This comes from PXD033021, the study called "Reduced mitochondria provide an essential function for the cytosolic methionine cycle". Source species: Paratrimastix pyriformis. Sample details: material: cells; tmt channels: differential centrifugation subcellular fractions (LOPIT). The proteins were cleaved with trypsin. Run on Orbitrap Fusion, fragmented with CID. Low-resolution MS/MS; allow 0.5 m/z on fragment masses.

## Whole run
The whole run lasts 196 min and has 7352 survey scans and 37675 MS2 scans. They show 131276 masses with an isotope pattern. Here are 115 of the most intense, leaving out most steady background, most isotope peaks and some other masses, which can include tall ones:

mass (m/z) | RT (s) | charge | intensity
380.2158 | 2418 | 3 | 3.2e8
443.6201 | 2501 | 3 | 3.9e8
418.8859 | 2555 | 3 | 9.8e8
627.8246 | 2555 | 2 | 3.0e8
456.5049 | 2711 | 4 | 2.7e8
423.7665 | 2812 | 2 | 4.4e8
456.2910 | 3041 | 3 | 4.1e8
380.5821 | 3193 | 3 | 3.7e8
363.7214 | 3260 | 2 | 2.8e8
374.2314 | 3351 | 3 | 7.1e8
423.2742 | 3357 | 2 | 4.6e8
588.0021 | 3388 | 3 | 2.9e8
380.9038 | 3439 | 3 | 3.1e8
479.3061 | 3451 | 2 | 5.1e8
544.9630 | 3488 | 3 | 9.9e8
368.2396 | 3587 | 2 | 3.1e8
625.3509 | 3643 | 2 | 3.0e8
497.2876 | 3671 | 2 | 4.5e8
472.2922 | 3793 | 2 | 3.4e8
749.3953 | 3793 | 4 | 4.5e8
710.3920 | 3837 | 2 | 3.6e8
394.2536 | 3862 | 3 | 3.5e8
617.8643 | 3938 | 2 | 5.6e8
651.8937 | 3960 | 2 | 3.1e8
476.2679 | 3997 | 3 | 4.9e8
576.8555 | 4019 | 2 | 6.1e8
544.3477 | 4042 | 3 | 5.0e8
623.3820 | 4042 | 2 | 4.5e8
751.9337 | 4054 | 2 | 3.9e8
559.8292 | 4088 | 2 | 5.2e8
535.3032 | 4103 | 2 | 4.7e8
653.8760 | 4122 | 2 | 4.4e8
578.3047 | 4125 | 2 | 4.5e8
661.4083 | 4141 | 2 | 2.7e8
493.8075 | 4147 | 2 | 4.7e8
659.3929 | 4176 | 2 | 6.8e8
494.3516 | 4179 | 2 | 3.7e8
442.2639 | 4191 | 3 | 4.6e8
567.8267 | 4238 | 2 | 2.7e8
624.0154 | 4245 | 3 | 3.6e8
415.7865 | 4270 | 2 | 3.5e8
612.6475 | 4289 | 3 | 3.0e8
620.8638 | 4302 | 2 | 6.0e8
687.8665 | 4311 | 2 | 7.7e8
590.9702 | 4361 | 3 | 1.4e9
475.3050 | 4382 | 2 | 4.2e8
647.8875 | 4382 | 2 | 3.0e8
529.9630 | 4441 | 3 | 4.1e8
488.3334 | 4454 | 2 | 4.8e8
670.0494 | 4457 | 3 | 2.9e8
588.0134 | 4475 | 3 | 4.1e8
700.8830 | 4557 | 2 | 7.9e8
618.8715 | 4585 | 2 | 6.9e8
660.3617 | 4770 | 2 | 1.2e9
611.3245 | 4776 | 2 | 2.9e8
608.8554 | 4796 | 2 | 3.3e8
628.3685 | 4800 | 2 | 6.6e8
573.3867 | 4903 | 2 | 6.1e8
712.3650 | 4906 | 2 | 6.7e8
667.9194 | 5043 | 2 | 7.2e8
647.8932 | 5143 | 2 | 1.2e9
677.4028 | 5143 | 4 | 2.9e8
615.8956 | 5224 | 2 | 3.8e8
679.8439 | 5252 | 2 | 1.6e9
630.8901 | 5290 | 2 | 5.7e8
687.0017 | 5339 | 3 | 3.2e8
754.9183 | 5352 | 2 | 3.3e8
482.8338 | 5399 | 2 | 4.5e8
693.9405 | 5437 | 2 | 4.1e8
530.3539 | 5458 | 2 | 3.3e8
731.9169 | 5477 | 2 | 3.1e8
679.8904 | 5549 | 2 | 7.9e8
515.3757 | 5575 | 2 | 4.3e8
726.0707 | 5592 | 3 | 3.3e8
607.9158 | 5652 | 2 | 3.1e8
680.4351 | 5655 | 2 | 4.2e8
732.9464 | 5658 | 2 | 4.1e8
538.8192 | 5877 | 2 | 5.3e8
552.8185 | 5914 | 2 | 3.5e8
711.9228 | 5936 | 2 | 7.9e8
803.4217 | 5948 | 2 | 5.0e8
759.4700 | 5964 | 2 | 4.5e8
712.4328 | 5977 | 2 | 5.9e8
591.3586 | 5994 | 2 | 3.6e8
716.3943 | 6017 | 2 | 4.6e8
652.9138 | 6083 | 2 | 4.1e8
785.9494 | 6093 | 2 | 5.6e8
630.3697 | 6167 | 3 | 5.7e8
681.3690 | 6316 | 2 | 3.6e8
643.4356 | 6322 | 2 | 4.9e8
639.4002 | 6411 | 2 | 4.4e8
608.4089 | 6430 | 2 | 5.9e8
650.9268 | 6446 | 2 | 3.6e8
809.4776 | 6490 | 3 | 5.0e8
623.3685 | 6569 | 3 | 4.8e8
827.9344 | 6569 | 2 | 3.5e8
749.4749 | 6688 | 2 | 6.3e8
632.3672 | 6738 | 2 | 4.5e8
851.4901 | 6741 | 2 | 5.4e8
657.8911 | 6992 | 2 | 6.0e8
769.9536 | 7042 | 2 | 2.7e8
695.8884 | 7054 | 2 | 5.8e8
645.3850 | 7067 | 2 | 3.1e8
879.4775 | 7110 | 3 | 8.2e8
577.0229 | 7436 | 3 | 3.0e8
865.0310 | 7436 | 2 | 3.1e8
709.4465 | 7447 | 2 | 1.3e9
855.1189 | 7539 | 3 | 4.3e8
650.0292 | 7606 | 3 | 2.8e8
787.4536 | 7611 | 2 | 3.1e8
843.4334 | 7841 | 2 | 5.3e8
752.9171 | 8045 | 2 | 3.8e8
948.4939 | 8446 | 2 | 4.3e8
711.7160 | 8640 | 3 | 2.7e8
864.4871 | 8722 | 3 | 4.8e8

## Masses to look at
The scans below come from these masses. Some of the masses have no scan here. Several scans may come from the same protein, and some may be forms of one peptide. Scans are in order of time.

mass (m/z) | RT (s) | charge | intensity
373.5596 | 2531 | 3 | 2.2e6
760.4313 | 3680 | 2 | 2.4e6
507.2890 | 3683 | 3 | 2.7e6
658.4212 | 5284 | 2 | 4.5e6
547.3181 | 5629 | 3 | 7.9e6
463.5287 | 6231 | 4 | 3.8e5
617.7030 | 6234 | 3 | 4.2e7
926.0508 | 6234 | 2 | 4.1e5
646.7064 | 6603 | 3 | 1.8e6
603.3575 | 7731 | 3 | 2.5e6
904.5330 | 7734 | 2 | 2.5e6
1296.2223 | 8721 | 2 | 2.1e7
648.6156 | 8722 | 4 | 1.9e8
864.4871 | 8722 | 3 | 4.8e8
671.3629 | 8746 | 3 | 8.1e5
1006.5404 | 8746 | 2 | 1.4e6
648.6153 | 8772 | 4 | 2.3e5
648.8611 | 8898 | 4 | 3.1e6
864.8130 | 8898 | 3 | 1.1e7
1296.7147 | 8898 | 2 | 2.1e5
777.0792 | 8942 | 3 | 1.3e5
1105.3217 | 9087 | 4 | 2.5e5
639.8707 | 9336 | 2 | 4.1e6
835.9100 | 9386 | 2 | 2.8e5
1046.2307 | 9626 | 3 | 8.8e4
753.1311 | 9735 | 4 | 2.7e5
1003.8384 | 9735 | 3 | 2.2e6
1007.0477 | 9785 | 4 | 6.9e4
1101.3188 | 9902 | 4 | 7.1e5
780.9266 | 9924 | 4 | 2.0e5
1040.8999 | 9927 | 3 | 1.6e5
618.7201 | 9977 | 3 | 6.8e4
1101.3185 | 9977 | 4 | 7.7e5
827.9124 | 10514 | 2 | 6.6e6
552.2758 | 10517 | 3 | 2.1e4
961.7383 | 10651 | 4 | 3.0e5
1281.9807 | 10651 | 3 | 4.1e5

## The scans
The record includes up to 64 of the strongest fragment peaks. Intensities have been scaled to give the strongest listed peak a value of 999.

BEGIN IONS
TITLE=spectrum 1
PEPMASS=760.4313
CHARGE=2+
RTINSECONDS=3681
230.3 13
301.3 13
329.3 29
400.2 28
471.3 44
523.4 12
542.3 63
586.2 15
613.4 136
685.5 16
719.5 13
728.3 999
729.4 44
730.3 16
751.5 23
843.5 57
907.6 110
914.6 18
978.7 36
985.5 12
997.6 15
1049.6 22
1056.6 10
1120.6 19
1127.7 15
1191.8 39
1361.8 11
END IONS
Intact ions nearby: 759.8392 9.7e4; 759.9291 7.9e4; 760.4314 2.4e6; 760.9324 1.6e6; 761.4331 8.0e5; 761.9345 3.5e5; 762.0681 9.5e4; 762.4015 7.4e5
Assignments:
329.3 → b1
400.2 → b2
471.3 → b3
523.4 → y2
542.3 → b4
613.4 → b5
751.5 → p-H2O^2+
907.6 → y6
978.7 → y7
997.6 → b9
1049.6 → y8
1191.8 → y10
Rank 1: [+229.1629]-VAAAAPTGEM[+15.9949]K[+229.1629]
Estimated confidence: 99%
From: NAD(P) transhydrogenase, mitochondrial (PAPYR_8461, B0F474)

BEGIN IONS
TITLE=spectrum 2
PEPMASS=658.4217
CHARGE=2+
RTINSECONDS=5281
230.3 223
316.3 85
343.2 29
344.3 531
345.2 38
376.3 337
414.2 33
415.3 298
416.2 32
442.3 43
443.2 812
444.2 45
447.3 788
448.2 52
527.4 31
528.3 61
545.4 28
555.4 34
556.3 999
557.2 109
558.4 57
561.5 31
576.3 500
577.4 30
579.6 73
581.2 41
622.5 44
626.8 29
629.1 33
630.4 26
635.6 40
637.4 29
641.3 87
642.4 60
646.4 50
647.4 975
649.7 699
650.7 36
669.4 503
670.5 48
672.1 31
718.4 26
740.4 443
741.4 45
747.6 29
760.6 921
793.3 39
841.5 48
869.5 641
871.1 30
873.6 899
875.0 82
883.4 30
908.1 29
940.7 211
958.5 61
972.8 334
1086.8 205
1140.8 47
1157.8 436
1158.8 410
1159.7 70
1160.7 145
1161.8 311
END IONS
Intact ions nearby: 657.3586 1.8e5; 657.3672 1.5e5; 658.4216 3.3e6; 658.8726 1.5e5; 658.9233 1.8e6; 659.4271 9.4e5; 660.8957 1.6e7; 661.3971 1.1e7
Assignments:
316.3 → a1
344.3 → b1
376.3 → y1
415.3 → a2
443.2 → b2
444.2 → b2 isotope
447.3 → y2
448.2 → y2 isotope
528.3 → a3
556.3 → b3
557.2 → b3 isotope
576.3 → y3
577.4 → y3 isotope
630.4 → y4-NH3
647.4 → y4
649.7 → p-H2O^2+
669.4 → b4
670.5 → b4 isotope
740.4 → b5
741.4 → b5 isotope
760.6 → y5
841.5 → a6
869.5 → b6
873.6 → y6
940.7 → b7
972.8 → y7
Rank 1: [+229.1629]-NVLLAEAK[+229.1629]
Estimated confidence: 99%
From: NAD(P) transhydrogenase, mitochondrial (PAPYR_8461, B0F474)

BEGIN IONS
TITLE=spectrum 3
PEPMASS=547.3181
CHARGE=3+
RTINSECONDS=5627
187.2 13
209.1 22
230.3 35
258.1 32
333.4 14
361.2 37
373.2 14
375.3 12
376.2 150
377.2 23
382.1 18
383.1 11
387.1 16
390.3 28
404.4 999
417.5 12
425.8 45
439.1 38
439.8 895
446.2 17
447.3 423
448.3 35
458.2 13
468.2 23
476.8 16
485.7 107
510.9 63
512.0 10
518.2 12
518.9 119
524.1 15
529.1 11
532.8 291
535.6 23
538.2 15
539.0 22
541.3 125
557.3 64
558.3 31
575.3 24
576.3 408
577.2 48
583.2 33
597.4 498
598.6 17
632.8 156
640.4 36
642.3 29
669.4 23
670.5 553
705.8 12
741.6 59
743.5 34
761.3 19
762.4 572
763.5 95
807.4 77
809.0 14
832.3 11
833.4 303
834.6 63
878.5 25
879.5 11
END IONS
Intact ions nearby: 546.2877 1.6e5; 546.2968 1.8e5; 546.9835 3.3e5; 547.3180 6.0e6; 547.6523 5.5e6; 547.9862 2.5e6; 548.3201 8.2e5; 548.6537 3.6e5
Assignments:
361.2 → b1
376.2 → y1
377.2 → y1 isotope
404.4 → b5^2+
439.8 → b6^2+
447.3 → y2
448.3 → y2 isotope
485.7 → y6^2+
532.8 → b7^2+
541.3 → p-H2O^3+
557.3 → b3
576.3 → y3
577.2 → y3 isotope
597.4 → b8^2+
632.8 → b9^2+
640.4 → y9^2+
670.5 → b4
762.4 → y4
763.5 → y4 isotope
807.4 → b5
833.4 → y5
834.6 → y5 isotope
878.5 → b6
879.5 → b6 isotope
Rank 1: [+229.1629]-MPVIHAWEAK[+229.1629]
Estimated confidence: 99%
From: NAD(P) transhydrogenase, mitochondrial (PAPYR_8461, B0F474)

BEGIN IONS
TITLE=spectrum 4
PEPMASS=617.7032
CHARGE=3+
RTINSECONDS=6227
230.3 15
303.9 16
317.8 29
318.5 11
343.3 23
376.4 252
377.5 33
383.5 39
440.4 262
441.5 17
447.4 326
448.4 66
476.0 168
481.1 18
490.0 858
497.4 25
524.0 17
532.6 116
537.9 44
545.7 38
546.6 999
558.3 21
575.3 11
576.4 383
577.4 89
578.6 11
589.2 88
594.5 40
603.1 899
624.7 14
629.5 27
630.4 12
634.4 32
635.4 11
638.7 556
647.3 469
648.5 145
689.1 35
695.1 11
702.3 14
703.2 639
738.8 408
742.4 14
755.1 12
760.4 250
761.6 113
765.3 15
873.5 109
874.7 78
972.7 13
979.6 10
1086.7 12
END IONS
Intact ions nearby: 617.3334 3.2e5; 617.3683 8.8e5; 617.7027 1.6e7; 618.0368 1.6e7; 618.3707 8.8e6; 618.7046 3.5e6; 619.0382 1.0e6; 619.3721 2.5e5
Relative to scan 2, the neutral mass is about 535.26 Da heavier. Shared peaks include that scan's y1, y2, y3, y4, y5 and y6.
Assignments:
317.8 → b4^2+
343.3 → b1
376.4 → y1
377.5 → y1 isotope
383.5 → b5^2+
440.4 → b6^2+ or b2
447.4 → y2
448.4 → y2 isotope
490.0 → b7^2+
497.4 → b3
546.6 → b8^2+
558.3 → y3-H2O
576.4 → y3
577.4 → y3 isotope
603.1 → b9^2+
634.4 → b4
635.4 → b4 isotope
638.7 → b10^2+
647.3 → y4
648.5 → y4 isotope
703.2 → b11^2+
738.8 → b12^2+
760.4 → y5
761.6 → y5 isotope
873.5 → y6
874.7 → y6 isotope
Rank 1: [+229.1629]-LPGHMNVLLAEAK[+229.1629]
Estimated confidence: 99%
From: NAD(P) transhydrogenase, mitochondrial (PAPYR_8461, B0F474)

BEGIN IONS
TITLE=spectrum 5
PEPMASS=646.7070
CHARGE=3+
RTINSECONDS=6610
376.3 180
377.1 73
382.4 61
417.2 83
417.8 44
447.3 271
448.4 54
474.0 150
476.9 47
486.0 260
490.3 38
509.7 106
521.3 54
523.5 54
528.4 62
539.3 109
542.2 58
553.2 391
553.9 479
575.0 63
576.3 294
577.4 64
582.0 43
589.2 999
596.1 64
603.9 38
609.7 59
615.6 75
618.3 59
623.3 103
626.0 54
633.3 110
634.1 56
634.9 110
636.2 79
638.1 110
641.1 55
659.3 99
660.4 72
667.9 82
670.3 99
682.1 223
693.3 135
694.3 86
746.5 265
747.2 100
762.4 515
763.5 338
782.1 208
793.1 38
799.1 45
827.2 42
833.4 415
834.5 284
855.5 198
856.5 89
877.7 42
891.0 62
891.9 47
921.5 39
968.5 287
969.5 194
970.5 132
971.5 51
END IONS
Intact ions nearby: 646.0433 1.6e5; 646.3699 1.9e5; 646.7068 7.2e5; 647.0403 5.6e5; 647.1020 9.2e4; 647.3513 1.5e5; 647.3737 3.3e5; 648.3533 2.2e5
Against scan 3, the neutral mass is about 298.17 Da heavier. Recurring here: that scan's y1, y2, y3, y4, y5 and y6^2+. Shifted by that mass, divided by the ion's charge: scan 3's b1 to 659.3 (b4 here), b3 to 855.5 (b6 here), b4 to 968.5 (b7 here), b5^2+ to 553.2 (b8^2+ here), b6^2+ to 589.2 (b9^2+ here).
Assignments:
376.3 → y1
417.2 → y5^2+
447.3 → y2
448.4 → y2 isotope
486.0 → y6^2+
528.4 → b3
542.2 → y7^2+
553.2 → b8^2+
576.3 → y3
577.4 → y3 isotope
589.2 → b9^2+
659.3 → b4
682.1 → b10^2+
746.5 → b11^2+
762.4 → y4
782.1 → b12^2+
833.4 → y5
834.5 → y5 isotope
855.5 → b6
856.5 → b6 isotope
968.5 → b7
969.5 → b7 isotope
Rank 1: [+229.1629]-IANMPVIHAWEAK[+229.1629]
Estimated confidence: 99%
From: NAD(P) transhydrogenase, mitochondrial (PAPYR_8461, B0F474)

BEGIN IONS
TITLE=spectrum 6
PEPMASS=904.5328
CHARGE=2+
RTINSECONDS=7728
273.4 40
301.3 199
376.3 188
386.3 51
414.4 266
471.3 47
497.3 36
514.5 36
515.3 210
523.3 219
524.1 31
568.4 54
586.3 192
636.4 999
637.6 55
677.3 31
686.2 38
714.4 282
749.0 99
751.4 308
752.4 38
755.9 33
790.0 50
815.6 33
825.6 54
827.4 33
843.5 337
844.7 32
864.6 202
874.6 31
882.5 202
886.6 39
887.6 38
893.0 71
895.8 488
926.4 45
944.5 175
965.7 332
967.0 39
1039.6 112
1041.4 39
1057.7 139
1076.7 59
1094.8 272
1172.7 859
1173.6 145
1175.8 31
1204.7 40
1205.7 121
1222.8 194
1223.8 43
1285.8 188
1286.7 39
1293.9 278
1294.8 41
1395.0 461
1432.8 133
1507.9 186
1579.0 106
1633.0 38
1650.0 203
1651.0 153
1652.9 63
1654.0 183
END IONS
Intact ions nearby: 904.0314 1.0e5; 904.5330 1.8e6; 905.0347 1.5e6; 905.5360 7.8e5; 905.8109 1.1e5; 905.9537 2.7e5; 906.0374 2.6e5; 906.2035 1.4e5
Assignments:
273.4 → a1
301.3 → b1
376.3 → y1
386.3 → a2
414.4 → b2
497.3 → b3-H2O
515.3 → b3
523.3 → y2
524.1 → y2 isotope
568.4 → b4-H2O
586.3 → b4
636.4 → y3
637.6 → y3 isotope
714.4 → b5
751.4 → y4
752.4 → y4 isotope
815.6 → a6
825.6 → b6-H2O
843.5 → b6
864.6 → y5
895.8 → p-H2O^2+
926.4 → b7-H2O
944.5 → b7
965.7 → y6
1039.6 → b8-H2O
1057.7 → b8
1076.7 → y7-H2O
1094.8 → y7
1172.7 → b9
1173.6 → b9 isotope
1204.7 → y8-H2O
1205.7 → y8-NH3
1222.8 → y8
1223.8 → y8 isotope
1285.8 → b10
1286.7 → b10 isotope
1293.9 → y9
1294.8 → y9 isotope
1395.0 → y10
1432.8 → b11
1507.9 → y11
Rank 1: [+229.1629]-AITAQETIDLFK[+229.1629]
Estimated confidence: 99%
From: NAD(P) transhydrogenase, mitochondrial (PAPYR_8461, B0F474)

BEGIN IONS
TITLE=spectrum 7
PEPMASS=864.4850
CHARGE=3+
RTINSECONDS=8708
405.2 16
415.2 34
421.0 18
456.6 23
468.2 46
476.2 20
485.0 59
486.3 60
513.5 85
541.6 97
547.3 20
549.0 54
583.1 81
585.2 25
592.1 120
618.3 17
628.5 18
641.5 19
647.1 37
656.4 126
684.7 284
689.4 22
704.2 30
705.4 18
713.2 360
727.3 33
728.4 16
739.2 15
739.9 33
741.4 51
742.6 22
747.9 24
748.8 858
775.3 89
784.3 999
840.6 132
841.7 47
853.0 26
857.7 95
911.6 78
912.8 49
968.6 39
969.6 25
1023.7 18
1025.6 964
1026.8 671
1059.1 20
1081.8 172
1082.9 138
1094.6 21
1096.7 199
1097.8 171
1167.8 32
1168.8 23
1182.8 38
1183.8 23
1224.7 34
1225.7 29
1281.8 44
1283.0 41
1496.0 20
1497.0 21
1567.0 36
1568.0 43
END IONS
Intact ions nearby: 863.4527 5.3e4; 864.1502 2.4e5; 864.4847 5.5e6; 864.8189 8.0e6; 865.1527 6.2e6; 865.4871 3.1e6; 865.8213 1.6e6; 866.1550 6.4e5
Assignments:
513.5 → y11^2+ or b3
541.6 → b9^2+
549.0 → y12^2+
592.1 → b10^2+
628.5 → b4
684.7 → b12^2+
689.4 → y7
704.2 → b13-H2O^2+
713.2 → b13^2+
741.4 → b5
742.6 → b5 isotope
748.8 → b14^2+
775.3 → b15-H2O^2+
784.3 → b15^2+
840.6 → b6
841.7 → b6 isotope
857.7 → y9
911.6 → b7
912.8 → b7 isotope
968.6 → b8
969.6 → b8 isotope
1025.6 → y11
1026.8 → y11 isotope
1081.8 → b9
1082.9 → b9 isotope
1096.7 → y12
1097.8 → y12 isotope
1167.8 → y13
1168.8 → y13 isotope
1182.8 → b10
1183.8 → b10 isotope
1224.7 → y14
1225.7 → y14 isotope
1281.8 → y15
1496.0 → b14
1497.0 → b14 isotope
1567.0 → b15
1568.0 → b15 isotope
Rank 1: [+229.1629]-VALDIVAGLTQGGAAPAPAAAAATER
Estimated confidence: 99%
From: NAD(P) transhydrogenase, mitochondrial (PAPYR_8461, B0F474)

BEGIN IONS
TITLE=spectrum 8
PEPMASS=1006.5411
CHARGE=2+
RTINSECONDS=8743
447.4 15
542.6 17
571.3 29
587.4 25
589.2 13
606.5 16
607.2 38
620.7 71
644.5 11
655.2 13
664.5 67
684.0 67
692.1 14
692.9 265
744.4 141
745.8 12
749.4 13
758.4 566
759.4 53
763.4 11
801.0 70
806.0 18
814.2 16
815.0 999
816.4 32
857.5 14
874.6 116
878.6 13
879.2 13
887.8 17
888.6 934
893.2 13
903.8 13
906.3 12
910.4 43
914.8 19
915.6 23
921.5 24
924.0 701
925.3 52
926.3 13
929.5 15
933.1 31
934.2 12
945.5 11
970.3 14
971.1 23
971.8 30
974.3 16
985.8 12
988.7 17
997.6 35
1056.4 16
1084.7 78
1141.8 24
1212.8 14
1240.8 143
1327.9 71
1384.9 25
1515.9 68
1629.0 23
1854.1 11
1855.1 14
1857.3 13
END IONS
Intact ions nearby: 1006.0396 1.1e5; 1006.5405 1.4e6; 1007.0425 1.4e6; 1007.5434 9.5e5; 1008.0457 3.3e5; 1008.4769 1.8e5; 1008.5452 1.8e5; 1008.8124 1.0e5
Assignments:
587.4 → b1
664.5 → b8^2+
692.9 → b9^2+
758.4 → b3 or b10^2+
815.0 → b11^2+
888.6 → b12^2+
910.4 → y9-H2O
921.5 → b4
924.0 → b13^2+
997.6 → p-H2O^2+
1084.7 → b5
1141.8 → b6
1240.8 → b7
1327.9 → b8
1384.9 → b9
1515.9 → b10
1629.0 → b11
Rank 1: [+229.1629]-K[+229.1629]GNYYGVSGMLFAF
Estimated confidence: 99%
From: NAD(P) transhydrogenase, mitochondrial (PAPYR_8461, B0F474)

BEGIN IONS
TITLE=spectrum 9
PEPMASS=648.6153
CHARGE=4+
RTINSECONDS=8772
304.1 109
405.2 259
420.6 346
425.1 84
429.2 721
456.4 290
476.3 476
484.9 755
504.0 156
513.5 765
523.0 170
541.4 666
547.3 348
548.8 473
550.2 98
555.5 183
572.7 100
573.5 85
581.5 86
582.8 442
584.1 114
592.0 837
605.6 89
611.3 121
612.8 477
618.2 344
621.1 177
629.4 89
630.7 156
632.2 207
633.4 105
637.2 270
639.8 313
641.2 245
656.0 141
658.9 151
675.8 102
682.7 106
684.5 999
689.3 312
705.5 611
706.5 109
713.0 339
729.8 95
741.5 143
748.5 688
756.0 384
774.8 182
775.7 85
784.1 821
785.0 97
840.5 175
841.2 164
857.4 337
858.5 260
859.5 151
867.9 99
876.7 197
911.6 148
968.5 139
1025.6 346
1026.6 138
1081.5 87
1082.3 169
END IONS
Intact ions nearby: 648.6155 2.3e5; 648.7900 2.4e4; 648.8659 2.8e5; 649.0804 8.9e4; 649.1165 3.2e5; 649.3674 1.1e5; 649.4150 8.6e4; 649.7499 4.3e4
The same neutral mass as scan 7, at another charge. Recurring here: that scan's b9, b13^2+, b14^2+, b15^2+, y7, y9, y11 and y12^2+.
Assignments:
304.1 → y2
405.2 → y3
429.2 → y9^2+
476.3 → y4
513.5 → b3
547.3 → y5
548.8 → y12^2+
612.8 → y14^2+
618.2 → y6
689.3 → y7
705.5 → y16^2+
713.0 → b13^2+
741.5 → b5
748.5 → b14^2+
756.0 → y17^2+
784.1 → b15^2+
840.5 → b6 or y9-NH3
857.4 → y9
876.7 → y20^2+
911.6 → b7
968.5 → b8
1025.6 → y11
1026.6 → y11 isotope
1081.5 → b9
Rank 1: [+229.1629]-VALDIVAGLTQGGAAPAPAAAAATER
Estimated confidence: 99%
From: NAD(P) transhydrogenase, mitochondrial (PAPYR_8461, B0F474)

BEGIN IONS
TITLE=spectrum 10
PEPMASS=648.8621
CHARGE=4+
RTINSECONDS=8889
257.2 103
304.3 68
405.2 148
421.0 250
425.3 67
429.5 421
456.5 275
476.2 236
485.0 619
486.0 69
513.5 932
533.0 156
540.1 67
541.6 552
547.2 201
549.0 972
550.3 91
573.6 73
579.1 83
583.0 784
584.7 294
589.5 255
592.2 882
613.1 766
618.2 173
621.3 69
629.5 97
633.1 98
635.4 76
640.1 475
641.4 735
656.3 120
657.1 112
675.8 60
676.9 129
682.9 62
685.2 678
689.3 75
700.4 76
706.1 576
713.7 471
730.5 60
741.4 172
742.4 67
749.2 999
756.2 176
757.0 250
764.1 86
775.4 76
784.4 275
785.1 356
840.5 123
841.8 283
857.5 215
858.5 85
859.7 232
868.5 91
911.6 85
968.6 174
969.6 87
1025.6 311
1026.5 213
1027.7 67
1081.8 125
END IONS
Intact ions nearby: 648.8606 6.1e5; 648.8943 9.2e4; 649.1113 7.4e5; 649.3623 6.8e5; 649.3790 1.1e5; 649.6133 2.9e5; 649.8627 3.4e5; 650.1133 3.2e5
Relative to scan 7, the neutral mass is about 0.99 Da heavier. Shared peaks include scan 7's b9, b13^2+, b14^2+, b15^2+, y7, y9, y11 and y12^2+.
Assignments:
304.3 → y2
405.2 → y3
429.5 → y9^2+
476.2 → y4
513.5 → b3 or y11^2+
547.2 → y5
549.0 → y12^2+
584.7 → y13^2+
613.1 → y14^2+
618.2 → y6
641.4 → y15^2+
689.3 → y7
706.1 → y16^2+
713.7 → b13^2+
741.4 → b5
749.2 → b14^2+
756.2 → y17^2+
775.4 → b15-H2O^2+
784.4 → b15^2+
840.5 → b6
841.8 → y19^2+
857.5 → y9
858.5 → y9 isotope
859.7 → b17-H2O^2+
911.6 → b7
968.6 → b8
969.6 → b8 isotope
1025.6 → y11
1026.5 → y11 isotope
1081.8 → b9
Rank 1: [+229.1629]-VALDIVAGLTQ[+0.9840]GGAAPAPAAAAATER
Estimated confidence: 95%
From: NAD(P) transhydrogenase, mitochondrial (PAPYR_8461, B0F474)

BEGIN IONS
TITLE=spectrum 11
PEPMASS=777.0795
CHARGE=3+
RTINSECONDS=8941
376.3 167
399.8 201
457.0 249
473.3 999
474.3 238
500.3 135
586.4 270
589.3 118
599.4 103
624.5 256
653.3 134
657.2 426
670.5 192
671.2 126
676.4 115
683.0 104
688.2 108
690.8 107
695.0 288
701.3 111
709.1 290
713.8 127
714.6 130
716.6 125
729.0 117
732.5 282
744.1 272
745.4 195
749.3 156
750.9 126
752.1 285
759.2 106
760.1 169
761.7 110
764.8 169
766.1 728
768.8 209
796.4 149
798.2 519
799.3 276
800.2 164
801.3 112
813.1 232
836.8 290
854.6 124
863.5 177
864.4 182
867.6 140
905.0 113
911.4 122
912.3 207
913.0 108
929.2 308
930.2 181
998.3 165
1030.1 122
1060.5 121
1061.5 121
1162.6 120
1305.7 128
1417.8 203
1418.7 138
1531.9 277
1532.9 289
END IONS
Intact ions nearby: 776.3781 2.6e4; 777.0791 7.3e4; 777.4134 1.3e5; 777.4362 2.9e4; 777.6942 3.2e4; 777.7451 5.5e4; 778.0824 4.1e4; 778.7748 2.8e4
Assignments:
376.3 → y1
399.8 → y5^2+
457.0 → y6^2+
473.3 → y2
474.3 → y2 isotope
586.4 → y3
653.3 → b11^2+
701.3 → y4 or y10^2+
798.2 → y5
799.3 → y5 isotope
911.4 → b8-H2O
929.2 → b16^2+
1060.5 → b9
1417.8 → b12
1418.7 → b12 isotope
1531.9 → b13
1532.9 → b13 isotope
Rank 1: VPYDIVLEMDEINPDLPK[+229.1629]
Estimated confidence: 99%
From: NAD(P) transhydrogenase, mitochondrial (PAPYR_8461, B0F474)

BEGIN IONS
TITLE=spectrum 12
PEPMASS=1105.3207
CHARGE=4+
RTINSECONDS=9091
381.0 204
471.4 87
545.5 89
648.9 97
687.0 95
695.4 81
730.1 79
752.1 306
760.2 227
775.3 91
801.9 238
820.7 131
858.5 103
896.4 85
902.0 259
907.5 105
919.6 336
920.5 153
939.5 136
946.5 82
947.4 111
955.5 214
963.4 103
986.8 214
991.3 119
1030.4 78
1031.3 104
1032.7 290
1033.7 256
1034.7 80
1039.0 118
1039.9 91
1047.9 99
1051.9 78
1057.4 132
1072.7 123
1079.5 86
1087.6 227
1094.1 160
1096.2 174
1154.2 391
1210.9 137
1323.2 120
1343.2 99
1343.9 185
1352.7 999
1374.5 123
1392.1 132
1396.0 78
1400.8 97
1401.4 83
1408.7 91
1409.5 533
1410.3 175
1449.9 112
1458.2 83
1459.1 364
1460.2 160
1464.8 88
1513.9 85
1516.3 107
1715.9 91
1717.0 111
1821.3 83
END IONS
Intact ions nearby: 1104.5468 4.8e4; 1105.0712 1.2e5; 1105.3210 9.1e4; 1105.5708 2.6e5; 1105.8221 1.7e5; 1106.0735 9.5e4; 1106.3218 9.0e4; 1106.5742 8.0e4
Assignments:
545.5 → b8^2+
752.1 → b12^2+
919.6 → b6
920.5 → b6 isotope
1032.7 → b7
1039.0 → y17^2+
1096.2 → y18^2+
1408.7 → y24^2+ or y10-H2O
1458.2 → y25^2+
1715.9 → b14
1717.0 → b14 isotope
Rank 1: [+229.1629]-TDC[+57.0215]TLVIGANDIVNPDALDNPASPIANM[+15.9949]PVIHAWEAK[+229.1629] via the M+1 peak
Estimated confidence: 50%
From: NAD(P) transhydrogenase, mitochondrial (PAPYR_8461, B0F474), if the peptide is right

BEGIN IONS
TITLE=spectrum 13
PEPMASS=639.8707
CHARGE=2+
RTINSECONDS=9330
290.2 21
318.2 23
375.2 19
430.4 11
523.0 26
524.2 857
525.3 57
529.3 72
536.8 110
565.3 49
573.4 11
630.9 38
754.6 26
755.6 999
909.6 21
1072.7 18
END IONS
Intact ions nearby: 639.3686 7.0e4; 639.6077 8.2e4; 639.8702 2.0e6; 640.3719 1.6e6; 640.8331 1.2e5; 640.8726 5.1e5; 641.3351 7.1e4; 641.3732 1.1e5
Assignments:
430.4 → b2
524.2 → y5
525.3 → y5 isotope
529.3 → b3
536.8 → b8^2+
630.9 → p-H2O^2+
755.6 → b5
909.6 → b7
1072.7 → b8
Rank 1: [+229.1629]-SLVIIPGYGM
Estimated confidence: 99%
From: NAD(P) transhydrogenase, mitochondrial (PAPYR_8461, B0F474)

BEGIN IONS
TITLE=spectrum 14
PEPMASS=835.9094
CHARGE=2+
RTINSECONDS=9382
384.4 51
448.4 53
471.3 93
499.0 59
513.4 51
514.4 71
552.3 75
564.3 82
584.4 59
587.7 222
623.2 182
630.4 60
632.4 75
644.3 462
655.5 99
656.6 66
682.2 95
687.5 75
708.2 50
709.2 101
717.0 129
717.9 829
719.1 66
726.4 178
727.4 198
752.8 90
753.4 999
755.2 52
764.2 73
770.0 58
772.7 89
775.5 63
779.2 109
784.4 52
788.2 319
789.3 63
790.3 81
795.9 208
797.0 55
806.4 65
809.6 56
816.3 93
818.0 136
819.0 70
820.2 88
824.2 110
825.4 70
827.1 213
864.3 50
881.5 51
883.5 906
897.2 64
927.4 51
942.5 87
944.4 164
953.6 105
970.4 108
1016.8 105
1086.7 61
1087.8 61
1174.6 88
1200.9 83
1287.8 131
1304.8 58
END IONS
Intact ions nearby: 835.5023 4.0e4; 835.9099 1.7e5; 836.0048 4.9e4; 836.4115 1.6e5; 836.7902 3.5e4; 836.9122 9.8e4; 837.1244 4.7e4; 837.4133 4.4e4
Assignments:
564.3 → b3
644.3 → y5
709.2 → b4-H2O
727.4 → b4
784.4 → b5
788.2 → y7
789.3 → y7 isotope
827.1 → p-H2O^2+
883.5 → b6
942.5 → a7
944.4 → y9
953.6 → b7-NH3
970.4 → b7
1174.6 → b9
1287.8 → b10
Rank 1: [+229.1629]-GNYYGVSGM[+15.9949]LFAF
Estimated confidence: 99%
From: NAD(P) transhydrogenase, mitochondrial (PAPYR_8461, B0F474)

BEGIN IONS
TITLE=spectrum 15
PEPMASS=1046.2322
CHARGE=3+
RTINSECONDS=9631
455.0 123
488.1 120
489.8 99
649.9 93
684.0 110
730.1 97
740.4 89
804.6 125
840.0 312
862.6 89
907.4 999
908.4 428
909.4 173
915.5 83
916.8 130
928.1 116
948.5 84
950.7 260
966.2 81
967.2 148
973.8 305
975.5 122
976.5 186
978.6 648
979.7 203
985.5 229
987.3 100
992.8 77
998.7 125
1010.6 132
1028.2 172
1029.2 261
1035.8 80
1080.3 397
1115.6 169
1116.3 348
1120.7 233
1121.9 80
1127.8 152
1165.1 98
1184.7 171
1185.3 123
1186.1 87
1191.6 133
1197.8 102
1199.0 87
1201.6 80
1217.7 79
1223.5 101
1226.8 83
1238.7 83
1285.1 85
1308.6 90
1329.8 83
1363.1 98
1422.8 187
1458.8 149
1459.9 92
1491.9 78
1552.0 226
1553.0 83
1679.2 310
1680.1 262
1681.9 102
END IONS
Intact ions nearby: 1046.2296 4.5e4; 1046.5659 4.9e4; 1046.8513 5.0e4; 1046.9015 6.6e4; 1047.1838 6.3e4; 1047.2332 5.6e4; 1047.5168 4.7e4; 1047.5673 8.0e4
Compared with scan 1, this peptide measures about 1616.83 Da heavier. Recurring here: that scan's y6, y7 and y10.
Assignments:
489.8 → y7^2+
730.1 → y13^2+
804.6 → b15^2+
840.0 → b16^2+
862.6 → b6
907.4 → y6
908.4 → y6 isotope
973.8 → b19^2+
978.6 → y7
979.7 → y7 isotope
1035.8 → b21-H2O^2+
1080.3 → b22^2+
1115.6 → b23^2+
1120.7 → y9
1191.6 → y10
1422.8 → b12
1458.8 → y13
1459.9 → y13 isotope
Rank 1: [+229.1629]-SFVSVILGGFGEGAGAPAVAAAAPTGEM[+15.9949]K[+229.1629]
Estimated confidence: 90%
From: NAD(P) transhydrogenase, mitochondrial (PAPYR_8461, B0F474)

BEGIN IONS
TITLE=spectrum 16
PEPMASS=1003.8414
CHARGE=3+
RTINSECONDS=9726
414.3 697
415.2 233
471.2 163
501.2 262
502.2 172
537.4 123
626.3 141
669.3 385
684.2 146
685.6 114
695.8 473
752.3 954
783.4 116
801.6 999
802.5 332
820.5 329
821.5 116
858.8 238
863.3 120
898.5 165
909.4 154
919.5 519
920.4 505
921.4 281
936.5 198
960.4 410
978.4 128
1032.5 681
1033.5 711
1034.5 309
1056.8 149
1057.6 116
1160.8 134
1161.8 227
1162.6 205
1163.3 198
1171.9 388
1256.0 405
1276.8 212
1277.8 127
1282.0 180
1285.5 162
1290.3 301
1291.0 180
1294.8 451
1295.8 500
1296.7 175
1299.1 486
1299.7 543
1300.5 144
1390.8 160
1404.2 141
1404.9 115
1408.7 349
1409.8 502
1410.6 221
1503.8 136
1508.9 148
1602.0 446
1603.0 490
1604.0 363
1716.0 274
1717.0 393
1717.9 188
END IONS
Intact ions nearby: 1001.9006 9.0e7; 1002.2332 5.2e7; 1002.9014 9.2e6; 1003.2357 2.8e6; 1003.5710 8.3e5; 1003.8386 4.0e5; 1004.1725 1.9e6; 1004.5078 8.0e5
Assignments:
414.3 → y4
415.2 → y4 isotope
501.2 → y5
669.3 → y7
783.4 → y8
801.6 → b13^2+
820.5 → b5
821.5 → b5 isotope
858.8 → b14^2+
898.5 → y9
919.5 → b6
1032.5 → b7
1056.8 → b18^2+
1160.8 → b9
1294.8 → y13
1299.1 → b23^2+
1408.7 → y14
1602.0 → b13
1603.0 → b13 isotope
1716.0 → b14
Rank 1: [+229.1629]-TDC[+57.0215]TLVIGANDIVNPDALDNPASPIAN
Estimated confidence: 90%
From: NAD(P) transhydrogenase, mitochondrial (PAPYR_8461, B0F474)

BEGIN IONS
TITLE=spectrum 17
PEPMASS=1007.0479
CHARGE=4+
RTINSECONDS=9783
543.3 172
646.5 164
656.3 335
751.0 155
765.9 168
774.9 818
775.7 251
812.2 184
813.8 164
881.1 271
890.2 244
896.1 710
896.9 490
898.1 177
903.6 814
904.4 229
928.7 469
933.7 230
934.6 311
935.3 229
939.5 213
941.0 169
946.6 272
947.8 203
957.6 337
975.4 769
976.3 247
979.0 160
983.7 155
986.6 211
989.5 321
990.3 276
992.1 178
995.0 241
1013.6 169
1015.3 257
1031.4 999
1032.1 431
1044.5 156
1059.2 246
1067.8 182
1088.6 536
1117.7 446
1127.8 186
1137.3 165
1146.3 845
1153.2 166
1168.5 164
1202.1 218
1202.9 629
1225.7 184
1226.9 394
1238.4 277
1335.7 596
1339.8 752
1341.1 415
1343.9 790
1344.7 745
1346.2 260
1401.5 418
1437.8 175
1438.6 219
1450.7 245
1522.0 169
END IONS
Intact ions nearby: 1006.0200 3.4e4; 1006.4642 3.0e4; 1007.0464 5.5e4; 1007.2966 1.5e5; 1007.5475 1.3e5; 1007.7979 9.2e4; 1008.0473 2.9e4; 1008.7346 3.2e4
Assignments:
543.3 → b3
656.3 → b4
903.6 → y14^2+
1013.6 → b8
1031.4 → y17^2+ or b18^2+
1202.1 → y20^2+
1225.7 → b10
1339.8 → b11
1343.9 → y23^2+
1450.7 → y25^2+
Rank 1: [+229.1629]-TLVIGANDIVNPDALDNPASPIANMPVIHAWEAK[+229.1629]
Estimated confidence: 60%
From: NAD(P) transhydrogenase, mitochondrial (PAPYR_8461, B0F474), if the peptide is right

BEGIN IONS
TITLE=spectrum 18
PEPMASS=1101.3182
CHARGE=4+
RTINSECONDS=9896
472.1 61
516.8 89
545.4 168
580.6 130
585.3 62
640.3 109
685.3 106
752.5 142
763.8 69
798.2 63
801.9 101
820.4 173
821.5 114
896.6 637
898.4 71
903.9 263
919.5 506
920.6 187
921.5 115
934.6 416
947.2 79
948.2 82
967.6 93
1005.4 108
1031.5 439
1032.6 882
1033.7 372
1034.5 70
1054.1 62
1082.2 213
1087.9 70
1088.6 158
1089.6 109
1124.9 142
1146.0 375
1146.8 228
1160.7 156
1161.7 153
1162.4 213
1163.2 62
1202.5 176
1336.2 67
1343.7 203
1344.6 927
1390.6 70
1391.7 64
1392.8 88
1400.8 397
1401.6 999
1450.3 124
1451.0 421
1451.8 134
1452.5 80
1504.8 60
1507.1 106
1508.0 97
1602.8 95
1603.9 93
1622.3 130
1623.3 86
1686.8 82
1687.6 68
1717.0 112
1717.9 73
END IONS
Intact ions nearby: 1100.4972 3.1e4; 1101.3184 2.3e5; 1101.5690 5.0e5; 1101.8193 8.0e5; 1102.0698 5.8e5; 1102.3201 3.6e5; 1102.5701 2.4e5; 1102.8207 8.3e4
Against scan 16, this peptide measures about 1392.74 Da heavier. Shared peaks include that scan's b5, b6, b7 and b9.
Assignments:
516.8 → b7^2+
545.4 → b8^2+
752.5 → b12^2+
801.9 → y20^3+ or b13^2+
820.4 → b5
821.5 → b5 isotope
896.6 → y23^3+
903.9 → y14^2+
919.5 → b6
920.6 → b6 isotope
934.6 → y24^3+
947.2 → y15^2+
1031.5 → y17^2+
1032.6 → b7
1033.7 → b7 isotope
1146.0 → y19^2+
1160.7 → b9
1202.5 → y20^2+
1343.7 → y23^2+
1390.6 → b11
1391.7 → b11 isotope
1392.8 → y10-H2O
1400.8 → y24^2+
1450.3 → y25^2+
1507.1 → y26^2+
1602.8 → b13
1603.9 → b13 isotope
1717.0 → b31^2+ or b14
Rank 1: [+229.1629]-TDC[+57.0215]TLVIGAN[+0.9840]DIVNPDALDNPASPIANMPVIHAWEAK[+229.1629]
Estimated confidence: 75%
From: NAD(P) transhydrogenase, mitochondrial (PAPYR_8461, B0F474), if the peptide is right

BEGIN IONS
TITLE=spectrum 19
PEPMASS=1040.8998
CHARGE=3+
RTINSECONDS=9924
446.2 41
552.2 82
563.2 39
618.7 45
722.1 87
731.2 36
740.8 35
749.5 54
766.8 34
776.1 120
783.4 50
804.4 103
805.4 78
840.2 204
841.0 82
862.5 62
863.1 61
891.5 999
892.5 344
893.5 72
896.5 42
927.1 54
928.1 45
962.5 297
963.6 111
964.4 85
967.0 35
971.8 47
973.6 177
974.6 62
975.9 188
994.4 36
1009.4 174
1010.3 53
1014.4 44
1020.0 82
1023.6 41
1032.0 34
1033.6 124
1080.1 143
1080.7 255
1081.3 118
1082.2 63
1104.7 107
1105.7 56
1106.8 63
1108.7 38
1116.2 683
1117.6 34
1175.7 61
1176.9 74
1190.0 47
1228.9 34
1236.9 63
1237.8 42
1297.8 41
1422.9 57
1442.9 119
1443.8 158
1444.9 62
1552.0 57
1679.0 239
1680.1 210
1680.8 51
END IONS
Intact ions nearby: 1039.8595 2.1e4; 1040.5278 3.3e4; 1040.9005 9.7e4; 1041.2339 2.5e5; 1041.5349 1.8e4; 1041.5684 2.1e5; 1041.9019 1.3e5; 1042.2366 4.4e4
Relative to scan 15, the neutral mass is about 16.00 Da lighter. Shared peaks include that scan's b6, b12, b15^2+, b16^2+, b19^2+ and b22^2+. Shifted by that mass: that scan's y6 to 891.5, y7 to 962.5, y9 to 1104.7, y10 to 1175.7, y13 to 1442.9.
Assignments:
722.1 → y13^2+
749.5 → b5
776.1 → b14^2+
804.4 → b15^2+
840.2 → b16^2+
862.5 → b6
891.5 → y6
892.5 → y6 isotope
962.5 → y7
963.6 → y7 isotope
973.6 → b19^2+
975.9 → b7
1009.4 → b20^2+
1033.6 → y8
1080.1 → b22^2+
1104.7 → y9
1105.7 → y9 isotope
1106.8 → b23-H2O^2+
1175.7 → y10
1236.9 → b10
1237.8 → b10 isotope
1422.9 → b12
1442.9 → y13
1679.0 → b16
1680.1 → b16 isotope
Rank 1: [+229.1629]-SFVSVILGGFGEGAGAPAVAAAAPTGEMK[+229.1629]
Estimated confidence: 90%
From: NAD(P) transhydrogenase, mitochondrial (PAPYR_8461, B0F474)

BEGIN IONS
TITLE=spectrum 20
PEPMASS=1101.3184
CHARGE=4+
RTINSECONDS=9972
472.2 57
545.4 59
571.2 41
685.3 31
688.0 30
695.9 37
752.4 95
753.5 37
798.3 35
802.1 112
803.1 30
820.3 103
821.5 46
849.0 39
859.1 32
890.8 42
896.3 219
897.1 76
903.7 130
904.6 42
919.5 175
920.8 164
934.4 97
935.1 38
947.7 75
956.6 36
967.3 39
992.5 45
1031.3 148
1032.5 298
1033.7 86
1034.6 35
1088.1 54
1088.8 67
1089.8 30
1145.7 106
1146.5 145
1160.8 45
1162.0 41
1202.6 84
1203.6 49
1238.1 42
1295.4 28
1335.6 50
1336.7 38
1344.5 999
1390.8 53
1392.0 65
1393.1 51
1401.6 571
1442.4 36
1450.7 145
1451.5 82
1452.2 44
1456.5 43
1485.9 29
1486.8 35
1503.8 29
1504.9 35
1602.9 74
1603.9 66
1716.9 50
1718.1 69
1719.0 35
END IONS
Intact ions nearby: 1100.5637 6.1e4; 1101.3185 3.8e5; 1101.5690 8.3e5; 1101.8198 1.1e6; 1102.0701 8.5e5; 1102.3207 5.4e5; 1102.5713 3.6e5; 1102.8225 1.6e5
Against scan 16, the neutral mass is about 1392.74 Da heavier. Shared peaks include scan 16's b5, b6, b7 and b9.
Assignments:
752.4 → b12^2+
802.1 → y20^3+ or b13^2+
820.3 → b5
821.5 → b5 isotope
896.3 → y23^3+
903.7 → y14^2+
919.5 → b6
934.4 → y24^3+
1031.3 → y17^2+
1032.5 → b7
1033.7 → b7 isotope
1088.1 → y18^2+
1145.7 → y19^2+
1160.8 → b9
1162.0 → b9 isotope
1202.6 → y20^2+
1295.4 → y22^2+
1390.8 → b11
1450.7 → y25^2+
1486.8 → b12-NH3
1503.8 → b12
1602.9 → b13
1603.9 → b13 isotope
Rank 1: [+229.1629]-TDC[+57.0215]TLVIGAN[+0.9840]DIVNPDALDNPASPIANMPVIHAWEAK[+229.1629]
Estimated confidence: 80%
From: NAD(P) transhydrogenase, mitochondrial (PAPYR_8461, B0F474), if the peptide is right

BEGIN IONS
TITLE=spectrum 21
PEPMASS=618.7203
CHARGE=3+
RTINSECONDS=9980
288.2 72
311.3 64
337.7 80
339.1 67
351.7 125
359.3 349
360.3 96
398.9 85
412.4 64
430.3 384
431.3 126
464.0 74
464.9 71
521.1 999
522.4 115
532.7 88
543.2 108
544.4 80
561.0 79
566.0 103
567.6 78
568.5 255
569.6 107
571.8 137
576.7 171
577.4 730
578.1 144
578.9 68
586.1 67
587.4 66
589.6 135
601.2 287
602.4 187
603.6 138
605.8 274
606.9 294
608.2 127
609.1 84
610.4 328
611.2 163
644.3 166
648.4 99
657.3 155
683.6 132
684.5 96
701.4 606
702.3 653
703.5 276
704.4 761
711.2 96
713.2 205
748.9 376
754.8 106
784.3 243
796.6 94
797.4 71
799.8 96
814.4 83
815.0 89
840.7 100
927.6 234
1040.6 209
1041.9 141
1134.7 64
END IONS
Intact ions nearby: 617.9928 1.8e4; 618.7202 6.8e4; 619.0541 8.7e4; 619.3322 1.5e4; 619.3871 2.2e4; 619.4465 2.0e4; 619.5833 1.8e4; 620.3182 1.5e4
Assignments:
288.2 → y2
359.3 → y3
360.3 → y3 isotope
430.3 → y4
431.3 → y4 isotope
521.1 → b8^2+
543.2 → y5
605.8 → b10^2+
644.3 → y6
701.4 → y7
702.3 → b4
703.5 → b4 isotope
713.2 → b12^2+
748.9 → b13^2+
784.3 → b14^2+
814.4 → y8
840.7 → b15^2+
927.6 → b7 or y9
1040.6 → b8
1134.7 → y12-H2O
Rank 1: [+229.1629]-VM[+15.9949]IIPGAIIGTIAALR
Estimated confidence: 99%
From: NAD(P) transhydrogenase, mitochondrial (PAPYR_8461, B0F474)

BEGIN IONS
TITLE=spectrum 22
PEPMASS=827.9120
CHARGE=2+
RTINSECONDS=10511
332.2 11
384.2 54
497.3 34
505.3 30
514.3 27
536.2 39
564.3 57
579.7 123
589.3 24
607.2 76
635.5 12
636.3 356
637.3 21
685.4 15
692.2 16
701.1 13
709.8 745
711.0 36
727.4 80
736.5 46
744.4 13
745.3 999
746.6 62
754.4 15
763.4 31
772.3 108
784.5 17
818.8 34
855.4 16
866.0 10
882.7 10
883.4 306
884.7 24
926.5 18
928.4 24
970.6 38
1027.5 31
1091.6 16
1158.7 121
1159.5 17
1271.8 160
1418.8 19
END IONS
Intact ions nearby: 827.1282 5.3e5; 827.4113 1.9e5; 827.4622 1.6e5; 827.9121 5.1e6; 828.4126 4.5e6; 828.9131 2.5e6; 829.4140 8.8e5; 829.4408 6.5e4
Relative to scan 14, this peptide measures about 15.99 Da lighter. Recurring here: that scan's b3, b4, b6 and b7. Moved by the same mass: scan 14's b9 to 1158.7, y7 to 772.3, y9 to 928.4.
Assignments:
497.3 → y4
536.2 → a3
564.3 → b3
727.4 → b4
754.4 → y7-H2O
772.3 → y7
818.8 → p-H2O^2+
883.4 → b6
928.4 → y9
970.6 → b7
1027.5 → b8
1158.7 → b9
Rank 1: [+229.1629]-GNYYGVSGMLFAF
Estimated confidence: 99%
From: NAD(P) transhydrogenase, mitochondrial (PAPYR_8461, B0F474)

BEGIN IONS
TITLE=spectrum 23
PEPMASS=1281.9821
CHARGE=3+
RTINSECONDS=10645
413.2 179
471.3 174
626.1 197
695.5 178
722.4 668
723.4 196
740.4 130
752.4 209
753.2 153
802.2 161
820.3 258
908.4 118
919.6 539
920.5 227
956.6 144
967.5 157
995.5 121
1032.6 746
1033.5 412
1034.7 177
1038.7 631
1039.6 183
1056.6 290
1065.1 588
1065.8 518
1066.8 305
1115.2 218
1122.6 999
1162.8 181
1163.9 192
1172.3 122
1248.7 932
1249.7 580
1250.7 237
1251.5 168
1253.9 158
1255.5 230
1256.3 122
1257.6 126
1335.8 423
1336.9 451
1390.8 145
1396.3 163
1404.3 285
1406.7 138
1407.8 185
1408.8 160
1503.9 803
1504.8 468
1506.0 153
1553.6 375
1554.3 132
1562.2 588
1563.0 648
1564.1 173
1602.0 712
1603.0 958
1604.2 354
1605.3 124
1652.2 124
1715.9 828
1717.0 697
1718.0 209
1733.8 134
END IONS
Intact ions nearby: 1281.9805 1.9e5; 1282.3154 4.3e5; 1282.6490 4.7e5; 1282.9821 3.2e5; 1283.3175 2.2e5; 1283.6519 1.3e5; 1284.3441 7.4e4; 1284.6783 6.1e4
Compared with scan 16, the neutral mass is about 834.42 Da heavier. Shared peaks include scan 16's b6, b7, b13 and b14. Moved by the same mass: scan 16's y4 to 1248.7 (y11 here), y5 to 1335.8 (y12 here), y7 to 1503.9 (y14 here).
Assignments:
413.2 → y3
722.4 → y6
723.4 → y6 isotope
919.6 → b6
920.5 → b6 isotope
967.5 → y8
1032.6 → b7
1033.5 → b7 isotope
1038.7 → y9
1039.6 → y9 isotope
1065.1 → y20^2+
1248.7 → y11
1249.7 → y11 isotope
1255.5 → b22^2+
1257.6 → b10-NH3
1335.8 → y12
1406.7 → y13 or y27^2+
1503.9 → y14
1504.8 → y14 isotope
1562.2 → b28^2+
1602.0 → b13
1715.9 → b14
1717.0 → b14 isotope
Rank 1: [+229.1629]-TDC[+57.0215]TLVIGANDIVNPDALDNPASPIANMPVIHAW
Estimated confidence: 90%
From: NAD(P) transhydrogenase, mitochondrial (PAPYR_8461, B0F474)

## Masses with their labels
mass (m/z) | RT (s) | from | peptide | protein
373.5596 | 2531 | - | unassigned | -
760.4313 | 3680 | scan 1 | [+229.1629]-VAAAAPTGEM[+15.9949]K[+229.1629] | NAD(P) transhydrogenase, mitochondrial (B0F474)
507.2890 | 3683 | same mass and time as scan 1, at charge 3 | [+229.1629]-VAAAAPTGEM[+15.9949]K[+229.1629] | NAD(P) transhydrogenase, mitochondrial (B0F474)
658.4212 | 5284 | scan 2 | [+229.1629]-NVLLAEAK[+229.1629] | NAD(P) transhydrogenase, mitochondrial (B0F474)
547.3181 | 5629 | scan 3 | [+229.1629]-MPVIHAWEAK[+229.1629] | NAD(P) transhydrogenase, mitochondrial (B0F474)
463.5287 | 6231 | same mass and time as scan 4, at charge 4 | [+229.1629]-LPGHMNVLLAEAK[+229.1629] | NAD(P) transhydrogenase, mitochondrial (B0F474)
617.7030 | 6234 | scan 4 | [+229.1629]-LPGHMNVLLAEAK[+229.1629] | NAD(P) transhydrogenase, mitochondrial (B0F474)
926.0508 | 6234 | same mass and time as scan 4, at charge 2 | [+229.1629]-LPGHMNVLLAEAK[+229.1629] | NAD(P) transhydrogenase, mitochondrial (B0F474)
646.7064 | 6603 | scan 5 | [+229.1629]-IANMPVIHAWEAK[+229.1629] | NAD(P) transhydrogenase, mitochondrial (B0F474)
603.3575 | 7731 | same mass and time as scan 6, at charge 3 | [+229.1629]-AITAQETIDLFK[+229.1629] | NAD(P) transhydrogenase, mitochondrial (B0F474)
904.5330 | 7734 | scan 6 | [+229.1629]-AITAQETIDLFK[+229.1629] | NAD(P) transhydrogenase, mitochondrial (B0F474)
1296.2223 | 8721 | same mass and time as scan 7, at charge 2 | [+229.1629]-VALDIVAGLTQGGAAPAPAAAAATER | NAD(P) transhydrogenase, mitochondrial (B0F474)
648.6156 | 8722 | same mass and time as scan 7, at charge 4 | [+229.1629]-VALDIVAGLTQGGAAPAPAAAAATER | NAD(P) transhydrogenase, mitochondrial (B0F474)
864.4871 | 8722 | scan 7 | [+229.1629]-VALDIVAGLTQGGAAPAPAAAAATER | NAD(P) transhydrogenase, mitochondrial (B0F474)
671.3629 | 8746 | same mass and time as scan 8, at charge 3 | [+229.1629]-K[+229.1629]GNYYGVSGMLFAF | NAD(P) transhydrogenase, mitochondrial (B0F474)
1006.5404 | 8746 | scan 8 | [+229.1629]-K[+229.1629]GNYYGVSGMLFAF | NAD(P) transhydrogenase, mitochondrial (B0F474)
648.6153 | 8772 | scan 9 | [+229.1629]-VALDIVAGLTQGGAAPAPAAAAATER | NAD(P) transhydrogenase, mitochondrial (B0F474)
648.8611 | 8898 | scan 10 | [+229.1629]-VALDIVAGLTQ[+0.9840]GGAAPAPAAAAATER | NAD(P) transhydrogenase, mitochondrial (B0F474)
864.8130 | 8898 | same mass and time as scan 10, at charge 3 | [+229.1629]-VALDIVAGLTQ[+0.9840]GGAAPAPAAAAATER | NAD(P) transhydrogenase, mitochondrial (B0F474)
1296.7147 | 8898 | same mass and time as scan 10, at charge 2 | [+229.1629]-VALDIVAGLTQ[+0.9840]GGAAPAPAAAAATER | NAD(P) transhydrogenase, mitochondrial (B0F474)
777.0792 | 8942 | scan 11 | VPYDIVLEMDEINPDLPK[+229.1629] | NAD(P) transhydrogenase, mitochondrial (B0F474)
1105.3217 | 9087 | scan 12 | [+229.1629]-TDC[+57.0215]TLVIGANDIVNPDALDNPASPIANM[+15.9949]PVIHAWEAK[+229.1629] via the M+1 peak (uncertain) | NAD(P) transhydrogenase, mitochondrial (B0F474), if the peptide is right
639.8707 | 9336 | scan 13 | [+229.1629]-SLVIIPGYGM | NAD(P) transhydrogenase, mitochondrial (B0F474)
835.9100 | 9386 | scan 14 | [+229.1629]-GNYYGVSGM[+15.9949]LFAF | NAD(P) transhydrogenase, mitochondrial (B0F474)
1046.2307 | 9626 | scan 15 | [+229.1629]-SFVSVILGGFGEGAGAPAVAAAAPTGEM[+15.9949]K[+229.1629] | NAD(P) transhydrogenase, mitochondrial (B0F474)
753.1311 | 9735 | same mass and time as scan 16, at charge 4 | [+229.1629]-TDC[+57.0215]TLVIGANDIVNPDALDNPASPIAN | NAD(P) transhydrogenase, mitochondrial (B0F474)
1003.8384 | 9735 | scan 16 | [+229.1629]-TDC[+57.0215]TLVIGANDIVNPDALDNPASPIAN | NAD(P) transhydrogenase, mitochondrial (B0F474)
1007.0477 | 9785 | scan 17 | [+229.1629]-TLVIGANDIVNPDALDNPASPIANMPVIHAWEAK[+229.1629] (uncertain) | NAD(P) transhydrogenase, mitochondrial (B0F474), if the peptide is right
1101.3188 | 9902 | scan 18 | [+229.1629]-TDC[+57.0215]TLVIGAN[+0.9840]DIVNPDALDNPASPIANMPVIHAWEAK[+229.1629] (uncertain) | NAD(P) transhydrogenase, mitochondrial (B0F474), if the peptide is right
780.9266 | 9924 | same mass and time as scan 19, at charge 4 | [+229.1629]-SFVSVILGGFGEGAGAPAVAAAAPTGEMK[+229.1629] | NAD(P) transhydrogenase, mitochondrial (B0F474)
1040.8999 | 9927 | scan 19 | [+229.1629]-SFVSVILGGFGEGAGAPAVAAAAPTGEMK[+229.1629] | NAD(P) transhydrogenase, mitochondrial (B0F474)
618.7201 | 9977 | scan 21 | [+229.1629]-VM[+15.9949]IIPGAIIGTIAALR | NAD(P) transhydrogenase, mitochondrial (B0F474)
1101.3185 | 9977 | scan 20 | [+229.1629]-TDC[+57.0215]TLVIGAN[+0.9840]DIVNPDALDNPASPIANMPVIHAWEAK[+229.1629] (uncertain) | NAD(P) transhydrogenase, mitochondrial (B0F474), if the peptide is right
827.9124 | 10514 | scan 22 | [+229.1629]-GNYYGVSGMLFAF | NAD(P) transhydrogenase, mitochondrial (B0F474)
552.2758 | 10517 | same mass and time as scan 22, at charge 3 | [+229.1629]-GNYYGVSGMLFAF | NAD(P) transhydrogenase, mitochondrial (B0F474)
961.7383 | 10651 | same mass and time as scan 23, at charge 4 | [+229.1629]-TDC[+57.0215]TLVIGANDIVNPDALDNPASPIANMPVIHAW | NAD(P) transhydrogenase, mitochondrial (B0F474)
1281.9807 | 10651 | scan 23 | [+229.1629]-TDC[+57.0215]TLVIGANDIVNPDALDNPASPIANMPVIHAW | NAD(P) transhydrogenase, mitochondrial (B0F474)

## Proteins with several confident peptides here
- Scans 1, 2, 3, 4, 5, 6, 7, 8, 9, 10, 11, 13, 14, 15, 16, 19, 21, 22 and 23: 15 peptides of NAD(P) transhydrogenase, mitochondrial (PAPYR_8461, B0F474). These scans cover residues 47-60, 87-102, 299-339, 343-352, 386-453 and 489-514 of its 1151 residues. Scans 12, 17, 18 and 20 may belong here too.